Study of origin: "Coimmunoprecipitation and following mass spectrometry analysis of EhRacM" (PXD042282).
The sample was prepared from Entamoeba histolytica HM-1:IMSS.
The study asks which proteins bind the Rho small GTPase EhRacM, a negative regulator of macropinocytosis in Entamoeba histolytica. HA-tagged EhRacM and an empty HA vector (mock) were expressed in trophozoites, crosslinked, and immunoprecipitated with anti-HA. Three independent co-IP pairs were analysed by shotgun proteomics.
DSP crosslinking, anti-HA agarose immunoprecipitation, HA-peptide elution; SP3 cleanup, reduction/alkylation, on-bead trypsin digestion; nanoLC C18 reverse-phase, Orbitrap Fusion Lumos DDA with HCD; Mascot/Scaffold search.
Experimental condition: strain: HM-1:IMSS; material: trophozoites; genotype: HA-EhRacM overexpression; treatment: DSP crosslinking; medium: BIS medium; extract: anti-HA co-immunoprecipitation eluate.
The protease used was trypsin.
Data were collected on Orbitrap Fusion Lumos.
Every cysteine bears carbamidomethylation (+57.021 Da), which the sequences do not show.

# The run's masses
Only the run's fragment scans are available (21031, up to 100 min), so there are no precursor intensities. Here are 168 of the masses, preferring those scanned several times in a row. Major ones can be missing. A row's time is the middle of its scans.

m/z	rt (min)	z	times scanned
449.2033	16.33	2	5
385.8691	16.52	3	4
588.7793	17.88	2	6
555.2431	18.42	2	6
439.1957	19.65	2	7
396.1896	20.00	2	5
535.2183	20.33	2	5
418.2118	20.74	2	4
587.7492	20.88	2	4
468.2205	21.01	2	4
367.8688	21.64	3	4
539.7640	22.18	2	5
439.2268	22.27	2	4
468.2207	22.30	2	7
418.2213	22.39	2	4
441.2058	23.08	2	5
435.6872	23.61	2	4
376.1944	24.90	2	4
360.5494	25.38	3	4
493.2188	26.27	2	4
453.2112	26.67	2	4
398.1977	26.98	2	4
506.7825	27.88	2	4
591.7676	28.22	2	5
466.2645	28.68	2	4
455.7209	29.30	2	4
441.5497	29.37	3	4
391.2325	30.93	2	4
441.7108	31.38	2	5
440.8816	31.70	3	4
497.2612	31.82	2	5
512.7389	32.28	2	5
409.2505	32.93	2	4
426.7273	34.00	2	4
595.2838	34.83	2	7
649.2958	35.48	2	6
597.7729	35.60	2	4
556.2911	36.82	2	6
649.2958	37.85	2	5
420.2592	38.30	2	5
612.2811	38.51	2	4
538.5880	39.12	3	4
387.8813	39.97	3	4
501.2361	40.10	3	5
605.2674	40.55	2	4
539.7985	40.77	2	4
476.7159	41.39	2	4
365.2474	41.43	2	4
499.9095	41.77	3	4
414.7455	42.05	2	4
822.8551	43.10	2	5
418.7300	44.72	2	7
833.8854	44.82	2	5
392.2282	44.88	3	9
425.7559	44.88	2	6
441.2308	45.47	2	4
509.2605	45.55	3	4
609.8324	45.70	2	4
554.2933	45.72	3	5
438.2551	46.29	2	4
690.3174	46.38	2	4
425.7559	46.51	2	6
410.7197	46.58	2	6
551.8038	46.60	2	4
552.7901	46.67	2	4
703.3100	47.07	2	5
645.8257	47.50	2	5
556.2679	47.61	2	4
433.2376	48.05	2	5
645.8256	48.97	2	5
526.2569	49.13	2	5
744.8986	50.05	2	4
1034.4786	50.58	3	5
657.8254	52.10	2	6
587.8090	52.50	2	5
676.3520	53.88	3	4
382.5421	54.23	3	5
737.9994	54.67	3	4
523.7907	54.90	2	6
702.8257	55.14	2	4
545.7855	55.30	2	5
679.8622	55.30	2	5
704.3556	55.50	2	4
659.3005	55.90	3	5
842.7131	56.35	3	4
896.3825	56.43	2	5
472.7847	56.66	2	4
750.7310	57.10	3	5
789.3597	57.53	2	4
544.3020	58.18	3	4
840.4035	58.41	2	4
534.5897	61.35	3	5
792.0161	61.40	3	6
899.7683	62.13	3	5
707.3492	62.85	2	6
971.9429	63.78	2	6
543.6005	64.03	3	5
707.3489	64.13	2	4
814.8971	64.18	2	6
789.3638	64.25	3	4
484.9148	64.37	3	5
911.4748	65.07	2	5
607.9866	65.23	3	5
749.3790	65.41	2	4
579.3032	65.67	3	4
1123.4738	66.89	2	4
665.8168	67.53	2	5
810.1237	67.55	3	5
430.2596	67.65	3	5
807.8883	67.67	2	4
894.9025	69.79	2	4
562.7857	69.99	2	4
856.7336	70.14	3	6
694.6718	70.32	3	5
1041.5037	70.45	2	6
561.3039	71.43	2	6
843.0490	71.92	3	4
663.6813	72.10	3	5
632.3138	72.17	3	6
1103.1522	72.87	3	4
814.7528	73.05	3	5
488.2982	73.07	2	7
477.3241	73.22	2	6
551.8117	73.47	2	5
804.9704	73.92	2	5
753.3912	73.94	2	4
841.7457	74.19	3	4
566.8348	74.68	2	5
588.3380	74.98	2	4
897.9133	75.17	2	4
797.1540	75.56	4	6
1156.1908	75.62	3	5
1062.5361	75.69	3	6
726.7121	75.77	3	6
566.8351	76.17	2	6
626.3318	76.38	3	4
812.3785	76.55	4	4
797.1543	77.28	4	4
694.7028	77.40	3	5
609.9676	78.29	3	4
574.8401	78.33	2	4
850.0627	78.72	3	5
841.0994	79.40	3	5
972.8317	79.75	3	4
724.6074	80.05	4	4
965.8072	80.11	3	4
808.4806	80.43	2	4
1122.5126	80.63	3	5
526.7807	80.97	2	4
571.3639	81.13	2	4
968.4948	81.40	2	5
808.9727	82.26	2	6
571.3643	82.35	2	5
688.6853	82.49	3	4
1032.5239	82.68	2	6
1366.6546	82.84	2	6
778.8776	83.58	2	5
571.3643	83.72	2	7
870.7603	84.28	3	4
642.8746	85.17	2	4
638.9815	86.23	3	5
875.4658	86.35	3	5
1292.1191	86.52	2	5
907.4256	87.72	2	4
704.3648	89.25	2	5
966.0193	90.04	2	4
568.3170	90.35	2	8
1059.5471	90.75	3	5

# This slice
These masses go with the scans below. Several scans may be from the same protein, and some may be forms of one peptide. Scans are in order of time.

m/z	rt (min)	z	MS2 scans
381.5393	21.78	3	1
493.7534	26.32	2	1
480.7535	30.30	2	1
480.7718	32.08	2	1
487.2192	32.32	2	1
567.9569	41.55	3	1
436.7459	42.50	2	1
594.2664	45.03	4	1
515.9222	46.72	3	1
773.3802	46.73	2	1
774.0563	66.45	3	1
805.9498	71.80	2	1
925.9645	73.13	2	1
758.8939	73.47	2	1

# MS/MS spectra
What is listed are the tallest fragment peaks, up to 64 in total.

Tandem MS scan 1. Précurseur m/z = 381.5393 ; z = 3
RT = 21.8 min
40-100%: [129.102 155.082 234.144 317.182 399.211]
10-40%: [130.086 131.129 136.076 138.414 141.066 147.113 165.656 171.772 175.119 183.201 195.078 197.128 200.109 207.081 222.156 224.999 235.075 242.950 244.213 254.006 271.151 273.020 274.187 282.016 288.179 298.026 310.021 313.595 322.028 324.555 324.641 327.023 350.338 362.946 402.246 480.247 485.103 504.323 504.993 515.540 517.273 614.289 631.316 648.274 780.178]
Labelled peaks:
175.119 → y1
274.187 → y2
402.246 → y3
517.273 → y4
631.316 → y5
271.151 → b2
399.211 → b3
200.109 → b3²⁺
614.289 → y5-NH3
Putative peptide: RNQLNDQVR
Assignment confidence: 0.99
Runners-up: none found
Source protein: 26S protease regulatory subunit, putative (EHI_185410, C4M8D7)

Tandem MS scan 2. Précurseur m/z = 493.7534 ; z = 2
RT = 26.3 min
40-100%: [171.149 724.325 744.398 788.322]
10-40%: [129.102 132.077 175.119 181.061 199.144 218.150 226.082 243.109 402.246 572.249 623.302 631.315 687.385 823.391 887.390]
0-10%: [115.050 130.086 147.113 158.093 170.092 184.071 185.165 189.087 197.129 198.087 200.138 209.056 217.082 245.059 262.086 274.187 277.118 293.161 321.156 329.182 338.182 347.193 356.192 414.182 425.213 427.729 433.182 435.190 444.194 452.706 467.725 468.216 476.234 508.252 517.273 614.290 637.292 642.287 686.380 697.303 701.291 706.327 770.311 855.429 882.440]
Against scan 1, this peptide measures about 156.10 Da lighter. Shared peaks include scan 1's y1, y2, y3, y4 and y5. Moved by the same mass: that scan's b3 to 243.109 (b2 here).
Labelled peaks:
175.119 → y1
274.187 → y2
402.246 → y3
517.273 → y4
631.315 → y5
744.398 → y6
243.109 → b2
356.192 → b3
158.093 → y1-NH3
614.290 → y5-NH3
855.429 → y7-NH3
427.729 → y7-H2O²⁺
226.082 → b2-NH3
338.182 → b3-H2O
Putative peptide: NQLNDQVR
Assignment confidence: 0.99
Runners-up: none found
Source protein: 26S protease regulatory subunit, putative (EHI_185410, C4M8D7)

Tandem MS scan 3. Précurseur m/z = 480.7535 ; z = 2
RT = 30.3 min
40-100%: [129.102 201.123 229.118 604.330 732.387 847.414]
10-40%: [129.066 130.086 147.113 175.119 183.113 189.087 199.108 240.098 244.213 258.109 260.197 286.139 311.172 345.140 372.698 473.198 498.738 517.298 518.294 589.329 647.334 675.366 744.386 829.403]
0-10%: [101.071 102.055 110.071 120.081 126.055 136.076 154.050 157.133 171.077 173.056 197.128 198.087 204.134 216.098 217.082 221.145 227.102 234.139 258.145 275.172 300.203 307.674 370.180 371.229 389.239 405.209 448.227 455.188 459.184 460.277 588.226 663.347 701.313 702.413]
Labelled peaks:
147.113 → y1
260.197 → y2
389.239 → y3
460.277 → y4
517.298 → y5
604.330 → y6
675.366 → y7
732.387 → y8
847.414 → y9
229.118 → b2
286.139 → b3
701.313 → b8
129.102 → y1-H2O
130.086 → y1-NH3
371.229 → y3-H2O
829.403 → y9-H2O
201.123 → a2
258.145 → a3
101.071 → internal GA-CO
129.066 → internal GA
173.056 → internal DG
198.087 → internal GAS-H2O
216.098 → internal GAS
240.098 → internal GAE-H2O
258.109 → internal GAE
345.140 → internal SGAE
102.055 → imm E
Putative peptide: LDGASGAEIK
Assignment confidence: 0.99
Runners-up: none found
Source protein: 26S protease regulatory subunit, putative (EHI_185410, C4M8D7)
Looks chimeric with: SEPELTER/2 at m/z 480.74, with y1 175.119, b2 217.082, y3 405.209, y4 518.294, y5 647.334, y6 744.386

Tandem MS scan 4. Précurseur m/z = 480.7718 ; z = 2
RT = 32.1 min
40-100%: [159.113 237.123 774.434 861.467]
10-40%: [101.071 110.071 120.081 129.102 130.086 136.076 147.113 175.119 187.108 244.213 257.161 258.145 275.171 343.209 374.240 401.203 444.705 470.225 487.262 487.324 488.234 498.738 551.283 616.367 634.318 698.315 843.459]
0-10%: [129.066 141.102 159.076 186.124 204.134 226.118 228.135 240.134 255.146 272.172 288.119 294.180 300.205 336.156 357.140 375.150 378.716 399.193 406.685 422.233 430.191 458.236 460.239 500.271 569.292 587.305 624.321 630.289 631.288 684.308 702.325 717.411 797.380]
Labelled peaks:
147.113 → y1
275.171 → y2
374.240 → y3
487.324 → y4
616.367 → y5
717.411 → y6
774.434 → y7
861.467 → y8
187.108 → b2
587.305 → b6
129.102 → y1-H2O
130.086 → y1-NH3
257.161 → y2-H2O
258.145 → y2-NH3
378.716 → y7-H2O²⁺
843.459 → y8-H2O
422.233 → y8-H2O²⁺
226.118 → b3-H2O
569.292 → b6-H2O
159.113 → a2
159.076 → internal GT
228.135 → internal VQ
288.119 → internal GTE
375.150 → internal SGTE
401.203 → internal GTEL
101.071 → imm Q
Putative peptide: VSGTELVQK
Assignment confidence: 0.99
Runners-up: none found
Source protein: 26S protease regulatory subunit, putative (EHI_185410, C4M8D7)

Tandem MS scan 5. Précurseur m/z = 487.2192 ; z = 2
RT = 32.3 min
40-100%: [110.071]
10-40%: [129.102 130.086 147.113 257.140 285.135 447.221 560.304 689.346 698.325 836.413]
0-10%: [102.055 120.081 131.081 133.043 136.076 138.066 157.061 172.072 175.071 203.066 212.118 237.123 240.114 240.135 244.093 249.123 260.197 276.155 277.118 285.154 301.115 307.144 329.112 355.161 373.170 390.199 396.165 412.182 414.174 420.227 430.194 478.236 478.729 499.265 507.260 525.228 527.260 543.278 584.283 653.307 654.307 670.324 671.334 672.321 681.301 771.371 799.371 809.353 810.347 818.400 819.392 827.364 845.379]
Labelled peaks:
147.113 → y1
307.144 → y2
420.227 → y3
507.260 → y4
670.324 → y5
771.371 → y6
203.066 → b2
129.102 → y1-H2O
130.086 → y1-NH3
175.071 → a2
133.043 → imm C(cam)
136.076 → imm Y
Putative peptide: SDTYSICK
Assignment confidence: 0.90
Runners-up: none found
Source protein: 26S protease regulatory subunit, putative (EHI_185410, C4M8D7)
Looks chimeric with: HFELGNEK/2 at m/z 487.24, with y2 276.155, b2 285.135, y3 390.199, b3 414.174, y4 447.221, b4 527.260, y5 560.304, b5 584.283, y6 689.346, b6 698.325, b7 827.364, y7 836.413

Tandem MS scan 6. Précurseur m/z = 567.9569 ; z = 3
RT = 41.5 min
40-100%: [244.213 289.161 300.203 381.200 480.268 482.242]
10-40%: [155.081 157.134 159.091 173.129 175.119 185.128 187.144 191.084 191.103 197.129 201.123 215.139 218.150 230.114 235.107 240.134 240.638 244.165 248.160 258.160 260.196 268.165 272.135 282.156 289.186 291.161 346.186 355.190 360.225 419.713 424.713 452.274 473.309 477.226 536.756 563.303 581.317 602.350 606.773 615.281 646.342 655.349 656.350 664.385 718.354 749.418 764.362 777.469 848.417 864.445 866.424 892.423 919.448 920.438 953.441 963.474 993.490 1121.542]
Labelled peaks:
218.150 → y2
289.186 → y3
360.225 → y4
473.309 → y5
602.350 → y6
749.418 → y7
864.445 → y8
993.490 → y9
1121.542 → y10
381.200 → b3
191.103 → b3²⁺
480.268 → b4
240.638 → b4²⁺
581.317 → b5
291.161 → b5²⁺
355.190 → b6²⁺
419.713 → b7²⁺
953.441 → b8
477.226 → b8²⁺
615.281 → b10²⁺
201.123 → y2-NH3
563.303 → b5-H2O
282.156 → b5-H2O²⁺
346.186 → b6-H2O²⁺
606.773 → b10-NH3²⁺
452.274 → a4
157.134 → internal LA-CO
185.128 → internal LA
230.114 → internal TQ
Putative peptide: RSHVTQEDFELAAAK
Assignment confidence: 0.99
Runners-up: none found
Source protein: 26S protease regulatory subunit, putative (EHI_185410, C4M8D7)

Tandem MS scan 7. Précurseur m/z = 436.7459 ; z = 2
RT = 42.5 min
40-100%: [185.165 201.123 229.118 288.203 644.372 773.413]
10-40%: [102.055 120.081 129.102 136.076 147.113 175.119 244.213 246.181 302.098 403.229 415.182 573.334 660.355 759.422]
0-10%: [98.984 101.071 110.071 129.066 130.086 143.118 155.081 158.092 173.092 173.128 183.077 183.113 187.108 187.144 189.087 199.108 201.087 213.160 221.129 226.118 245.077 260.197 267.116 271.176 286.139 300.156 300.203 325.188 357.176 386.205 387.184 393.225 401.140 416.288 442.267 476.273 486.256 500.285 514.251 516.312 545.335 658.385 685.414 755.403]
Labelled peaks:
175.119 → y1
288.203 → y2
403.229 → y3
516.312 → y4
573.334 → y5
644.372 → y6
773.413 → y7
229.118 → b2
300.156 → b3
357.176 → b4
158.092 → y1-NH3
271.176 → y2-NH3
386.205 → y3-NH3
755.403 → y7-H2O
201.123 → a2
101.071 → internal AG-CO
129.066 → internal AG
173.092 → internal EA-CO
183.077 → internal EA-H2O
201.087 → internal EA
286.139 → internal GID
102.055 → imm E
Putative peptide: VEAGIDIR
Assignment confidence: 0.99
Runners-up: none found
Source protein: 26S protease regulatory subunit, putative (EHI_185410, C4M8D7)
Looks chimeric with: LVDEGLVK/2 at m/z 436.76, with y1 147.113, b2 213.160, y2 246.181, y4 416.288, b5 514.251, y6 660.355, y7 759.422

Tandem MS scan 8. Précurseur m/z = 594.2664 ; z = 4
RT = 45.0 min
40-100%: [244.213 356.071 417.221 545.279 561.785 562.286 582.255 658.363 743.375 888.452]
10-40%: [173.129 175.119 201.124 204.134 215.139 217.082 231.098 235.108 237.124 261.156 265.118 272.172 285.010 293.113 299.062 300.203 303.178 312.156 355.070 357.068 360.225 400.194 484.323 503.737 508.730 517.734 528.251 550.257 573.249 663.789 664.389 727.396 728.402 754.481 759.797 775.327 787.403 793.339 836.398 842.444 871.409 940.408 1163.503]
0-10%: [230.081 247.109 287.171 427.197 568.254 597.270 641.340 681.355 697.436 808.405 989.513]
Labelled peaks:
175.119 → y1
303.178 → y2
417.221 → y3
545.279 → y4
658.363 → y5
787.403 → y6
888.452 → y7
517.734 → b8²⁺
1163.503 → b9
582.255 → b9²⁺
663.789 → b10²⁺
400.194 → y3-NH3
528.251 → y4-NH3
641.340 → y5-NH3
597.270 → y9-H2O²⁺
427.197 → b7-H2O²⁺
508.730 → b8-H2O²⁺
573.249 → b9-H2O²⁺
231.098 → internal TE
237.124 → internal TY-CO
247.109 → internal TY-H2O
265.118 → internal TY
293.113 → internal YE
Putative peptide: HKIDEM(ox)TYEYCTELQNQR
Assignment confidence: 0.99
Runners-up: none found
Source protein: 26S protease regulatory subunit, putative (EHI_185410, C4M8D7)

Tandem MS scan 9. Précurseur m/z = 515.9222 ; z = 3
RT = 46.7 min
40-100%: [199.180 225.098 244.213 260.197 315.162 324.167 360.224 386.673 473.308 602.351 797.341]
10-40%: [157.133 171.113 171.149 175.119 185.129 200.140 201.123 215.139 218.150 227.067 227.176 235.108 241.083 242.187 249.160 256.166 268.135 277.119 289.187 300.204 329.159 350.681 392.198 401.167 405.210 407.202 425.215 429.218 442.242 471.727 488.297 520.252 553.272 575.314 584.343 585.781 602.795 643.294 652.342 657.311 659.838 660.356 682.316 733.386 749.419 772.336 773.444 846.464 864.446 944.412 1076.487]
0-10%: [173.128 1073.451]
Against scan 6, the neutral mass is about 156.10 Da lighter. Recurring here: scan 6's y2, y3, y4, y5, y6, y7 and y8. Shifted by that mass: that scan's b3 to 225.098 (b2 here), b4 to 324.167 (b3 here), b5 to 425.215 (b4 here), b8 to 797.341 (b7 here).
Labelled peaks:
218.150 → y2
289.187 → y3
360.224 → y4
473.308 → y5
602.351 → y6
749.419 → y7
864.446 → y8
225.098 → b2
324.167 → b3
425.215 → b4
553.272 → b5
682.316 → b6
797.341 → b7
944.412 → b8
1073.451 → b9
200.140 → y2-H2O
201.123 → y2-NH3
584.343 → y6-H2O
602.795 → y11-H2O²⁺
407.202 → b4-H2O
268.135 → b5-H2O²⁺
157.133 → internal LA-CO
185.129 → internal LA
256.166 → internal LAA
277.119 → internal FE
Putative peptide: SHVTQEDFELAAAK
Assignment confidence: 0.99
Runners-up: none found
Source protein: 26S protease regulatory subunit, putative (EHI_185410, C4M8D7)

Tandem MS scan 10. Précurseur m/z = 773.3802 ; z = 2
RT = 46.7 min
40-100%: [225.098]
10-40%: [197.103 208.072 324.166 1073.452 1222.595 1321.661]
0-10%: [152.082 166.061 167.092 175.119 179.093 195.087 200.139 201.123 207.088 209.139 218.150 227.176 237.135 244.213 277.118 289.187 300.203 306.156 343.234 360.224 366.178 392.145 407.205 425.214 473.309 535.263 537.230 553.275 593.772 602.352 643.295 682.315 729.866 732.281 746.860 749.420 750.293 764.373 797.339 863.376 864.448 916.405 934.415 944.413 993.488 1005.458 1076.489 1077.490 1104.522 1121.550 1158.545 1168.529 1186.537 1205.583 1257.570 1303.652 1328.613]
The same neutral mass as scan 9, at another charge and at about the same time. Shared peaks include that scan's b9, y2, y3, y4, y5, y6, y7 and y8.
Labelled peaks:
218.150 → y2
289.187 → y3
360.224 → y4
473.309 → y5
602.352 → y6
749.420 → y7
864.448 → y8
993.488 → y9
1121.550 → y10
1222.595 → y11
1321.661 → y12
729.866 → y13²⁺
225.098 → b2
324.166 → b3
425.214 → b4
553.275 → b5
682.315 → b6
797.339 → b7
944.413 → b8
1073.452 → b9
537.230 → b9²⁺
1186.537 → b10
593.772 → b10²⁺
1257.570 → b11
1328.613 → b12
200.139 → y2-H2O
201.123 → y2-NH3
1104.522 → y10-NH3
1303.652 → y12-H2O
207.088 → b2-H2O
306.156 → b3-H2O
407.205 → b4-H2O
535.263 → b5-H2O
1168.529 → b10-H2O
197.103 → a2
1158.545 → a10
764.373 → precursor-H2O²⁺
209.139 → internal HV-CO
237.135 → internal HV
277.118 → internal FE
392.145 → internal EDF
Putative peptide: SHVTQEDFELAAAK
Assignment confidence: 0.99
Runners-up: none found
Source protein: 26S protease regulatory subunit, putative (EHI_185410, C4M8D7)

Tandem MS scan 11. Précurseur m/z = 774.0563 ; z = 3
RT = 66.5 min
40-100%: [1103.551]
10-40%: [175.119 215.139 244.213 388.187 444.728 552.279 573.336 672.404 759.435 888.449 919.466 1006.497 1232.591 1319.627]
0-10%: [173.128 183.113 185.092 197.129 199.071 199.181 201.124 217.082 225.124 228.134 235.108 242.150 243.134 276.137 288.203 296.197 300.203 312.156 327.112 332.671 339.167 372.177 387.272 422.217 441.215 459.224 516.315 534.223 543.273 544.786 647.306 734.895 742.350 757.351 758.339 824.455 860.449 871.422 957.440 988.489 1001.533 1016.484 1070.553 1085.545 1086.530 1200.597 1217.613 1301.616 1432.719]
Labelled peaks:
175.119 → y1
288.203 → y2
387.272 → y3
516.315 → y4
573.336 → y5
672.404 → y6
759.435 → y7
919.466 → y8
1006.497 → y9
1103.551 → y10
552.279 → y10²⁺
1232.591 → y11
1319.627 → y12
1432.719 → y13
276.137 → b2
534.223 → b4
647.306 → b5
388.187 → b6²⁺
888.449 → b7
444.728 → b7²⁺
1001.533 → b8
544.786 → b9²⁺
1217.613 → b10
988.489 → y9-H2O
1085.545 → y10-H2O
1086.530 → y10-NH3
543.273 → y10-H2O²⁺
1301.616 → y12-H2O
757.351 → b6-H2O
758.339 → b6-NH3
824.455 → b7-CH4SO
871.422 → b7-NH3
1070.553 → b9-H2O
860.449 → a7
173.128 → internal LS-CO
183.113 → internal LS-H2O
185.092 → internal PS
199.071 → internal SE-H2O
201.124 → internal LS
215.139 → internal EL-CO
217.082 → internal SE
225.124 → internal EL-H2O
242.150 → internal LQ
243.134 → internal EL
372.177 → internal EEL
Putative peptide: M(ox)KEELQLLSEPSCSVGEVIR
Assignment confidence: 0.99
Runners-up: none found
Source protein: 26S protease regulatory subunit, putative (EHI_185410, C4M8D7)

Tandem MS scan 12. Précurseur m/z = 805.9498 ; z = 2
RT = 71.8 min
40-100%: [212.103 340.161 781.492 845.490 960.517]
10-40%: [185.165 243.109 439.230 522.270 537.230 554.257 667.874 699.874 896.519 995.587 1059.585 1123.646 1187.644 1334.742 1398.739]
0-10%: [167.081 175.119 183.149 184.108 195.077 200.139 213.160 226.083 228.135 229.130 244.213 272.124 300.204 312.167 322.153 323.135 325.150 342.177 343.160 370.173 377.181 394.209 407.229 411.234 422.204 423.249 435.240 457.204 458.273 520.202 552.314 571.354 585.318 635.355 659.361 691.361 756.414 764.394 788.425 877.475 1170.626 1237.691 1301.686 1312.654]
Labelled peaks:
175.119 → y1
322.153 → y2
435.240 → y3
522.270 → y4
635.355 → y5
845.490 → y7
423.249 → y7²⁺
960.517 → y8
1059.585 → y9
1187.644 → y10
1301.686 → y11
1398.739 → y12
699.874 → y12²⁺
756.414 → y13²⁺
213.160 → b2
552.314 → b5
458.273 → y4-CH4SO
571.354 → y5-CH4SO
781.492 → y7-CH4SO
896.519 → y8-CH4SO
995.587 → y9-CH4SO
1123.646 → y10-CH4SO
1170.626 → y10-NH3
585.318 → y10-H2O²⁺
1237.691 → y11-CH4SO
1334.742 → y12-CH4SO
667.874 → y12-CH4SO²⁺
691.361 → y12-NH3²⁺
407.229 → b4-NH3
185.165 → a2
184.108 → internal PN-CO
200.139 → internal QV-CO
212.103 → internal PN
228.135 → internal QV
243.109 → internal NQ
340.161 → internal PNQ
342.177 → internal NQV
343.160 → internal QVD
439.230 → internal PNQV
457.204 → internal NQVD
554.257 → internal PNQVD
Putative peptide: VLPNQVDPLISLM(ox)R
Assignment confidence: 0.99
Runners-up: none found
Source protein: 26S protease regulatory subunit, putative (EHI_185410, C4M8D7)

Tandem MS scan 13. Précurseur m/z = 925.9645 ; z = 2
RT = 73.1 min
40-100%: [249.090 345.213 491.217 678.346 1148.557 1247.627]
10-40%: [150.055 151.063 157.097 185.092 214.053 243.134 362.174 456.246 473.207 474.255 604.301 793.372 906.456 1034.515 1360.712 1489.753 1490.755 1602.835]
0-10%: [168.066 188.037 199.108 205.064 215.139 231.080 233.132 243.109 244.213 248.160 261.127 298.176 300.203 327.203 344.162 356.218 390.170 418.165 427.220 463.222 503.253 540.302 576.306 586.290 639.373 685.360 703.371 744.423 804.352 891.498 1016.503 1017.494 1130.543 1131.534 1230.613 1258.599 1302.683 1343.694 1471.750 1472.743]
Labelled peaks:
248.160 → y2
345.213 → y3
474.255 → y4
678.346 → y6
793.372 → y7
906.456 → y8
1034.515 → y9
1148.557 → y10
1247.627 → y11
1360.712 → y12
1489.753 → y13
1602.835 → y14
249.090 → b2
362.174 → b3
491.217 → b4
604.301 → b5
703.371 → b6
1230.613 → b11
327.203 → y3-H2O
456.246 → y4-H2O
1016.503 → y9-H2O
1017.494 → y9-NH3
1130.543 → y10-H2O
1131.534 → y10-NH3
1343.694 → y12-NH3
1471.750 → y13-H2O
185.092 → b2-CH4SO
231.080 → b2-H2O
298.176 → b3-CH4SO
344.162 → b3-H2O
427.220 → b4-CH4SO
473.207 → b4-H2O
540.302 → b5-CH4SO
586.290 → b5-H2O
639.373 → b6-CH4SO
685.360 → b6-H2O
463.222 → a4
576.306 → a5
199.108 → internal PT
215.139 → internal LE-CO
233.132 → internal M(ox)L-CO
243.109 → internal NQ
243.134 → internal LE
261.127 → internal M(ox)L
356.218 → internal LEL
390.170 → internal M(ox)LE
503.253 → internal M(ox)LEL
1472.743 → y13-H2O 13C
1490.755 → y13 13C
Putative peptide: TM(ox)LELVNQLDGFEPTK
Assignment confidence: 0.99
Runners-up: none found
Source protein: 26S protease regulatory subunit, putative (EHI_185410, C4M8D7)

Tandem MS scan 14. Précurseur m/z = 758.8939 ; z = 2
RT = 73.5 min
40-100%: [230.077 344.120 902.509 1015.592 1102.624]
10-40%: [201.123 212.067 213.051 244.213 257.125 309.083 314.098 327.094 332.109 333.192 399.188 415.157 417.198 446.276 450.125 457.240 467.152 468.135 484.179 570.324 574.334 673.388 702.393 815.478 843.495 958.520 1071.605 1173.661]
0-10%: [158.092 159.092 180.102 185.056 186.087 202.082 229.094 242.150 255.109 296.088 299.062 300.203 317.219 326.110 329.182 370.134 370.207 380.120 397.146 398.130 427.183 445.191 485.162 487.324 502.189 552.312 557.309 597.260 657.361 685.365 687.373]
Labelled peaks:
333.192 → y2
446.276 → y3
574.334 → y4
702.393 → y5
815.478 → y6
902.509 → y7
1015.592 → y8
1102.624 → y9
1173.661 → y10
230.077 → b2
344.120 → b3
415.157 → b4
502.189 → b5
557.309 → y4-NH3
685.365 → y5-NH3
212.067 → b2-H2O
213.051 → b2-NH3
326.110 → b3-H2O
327.094 → b3-NH3
397.146 → b4-H2O
398.130 → b4-NH3
484.179 → b5-H2O
485.162 → b5-NH3
597.260 → b6-H2O
202.082 → a2
158.092 → internal NA-CO
186.087 → internal NA
201.123 → internal SI
229.094 → internal NN
242.150 → internal LQ
257.125 → internal QQ
329.182 → internal SLQ
370.207 → internal LQQ
457.240 → internal SLQQ
159.092 → imm W
Putative peptide: DNNASISLQQLWK
Assignment confidence: 0.99
Runners-up: none found
Source protein: 26S protease regulatory subunit, putative (EHI_185410, C4M8D7)

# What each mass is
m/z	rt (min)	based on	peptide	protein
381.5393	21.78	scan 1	RNQLNDQVR	26S protease regulatory subunit, putative (C4M8D7)
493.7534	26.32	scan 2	NQLNDQVR	26S protease regulatory subunit, putative (C4M8D7)
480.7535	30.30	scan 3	LDGASGAEIK	26S protease regulatory subunit, putative (C4M8D7)
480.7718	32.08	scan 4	VSGTELVQK	26S protease regulatory subunit, putative (C4M8D7)
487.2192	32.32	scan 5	SDTYSICK	26S protease regulatory subunit, putative (C4M8D7)
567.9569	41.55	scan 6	RSHVTQEDFELAAAK	26S protease regulatory subunit, putative (C4M8D7)
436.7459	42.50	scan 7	VEAGIDIR	26S protease regulatory subunit, putative (C4M8D7)
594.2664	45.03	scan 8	HKIDEM(ox)TYEYCTELQNQR	26S protease regulatory subunit, putative (C4M8D7)
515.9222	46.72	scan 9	SHVTQEDFELAAAK	26S protease regulatory subunit, putative (C4M8D7)
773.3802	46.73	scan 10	SHVTQEDFELAAAK	26S protease regulatory subunit, putative (C4M8D7)
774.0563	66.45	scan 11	M(ox)KEELQLLSEPSCSVGEVIR	26S protease regulatory subunit, putative (C4M8D7)
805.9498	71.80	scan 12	VLPNQVDPLISLM(ox)R	26S protease regulatory subunit, putative (C4M8D7)
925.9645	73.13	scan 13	TM(ox)LELVNQLDGFEPTK	26S protease regulatory subunit, putative (C4M8D7)
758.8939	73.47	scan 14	DNNASISLQQLWK	26S protease regulatory subunit, putative (C4M8D7)

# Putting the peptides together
- Scans 1, 2, 3, 4, 5, 6, 7, 8, 9, 10, 11, 12, 13 and 14: 13 peptides of 26S protease regulatory subunit, putative (EHI_185410, C4M8D7). These scans cover residues 18-35, 41-49, 51-70, 91-98, 110-131, 206-214, 264-279, 343-352, 367-381 and 386-398 of its 398 residues.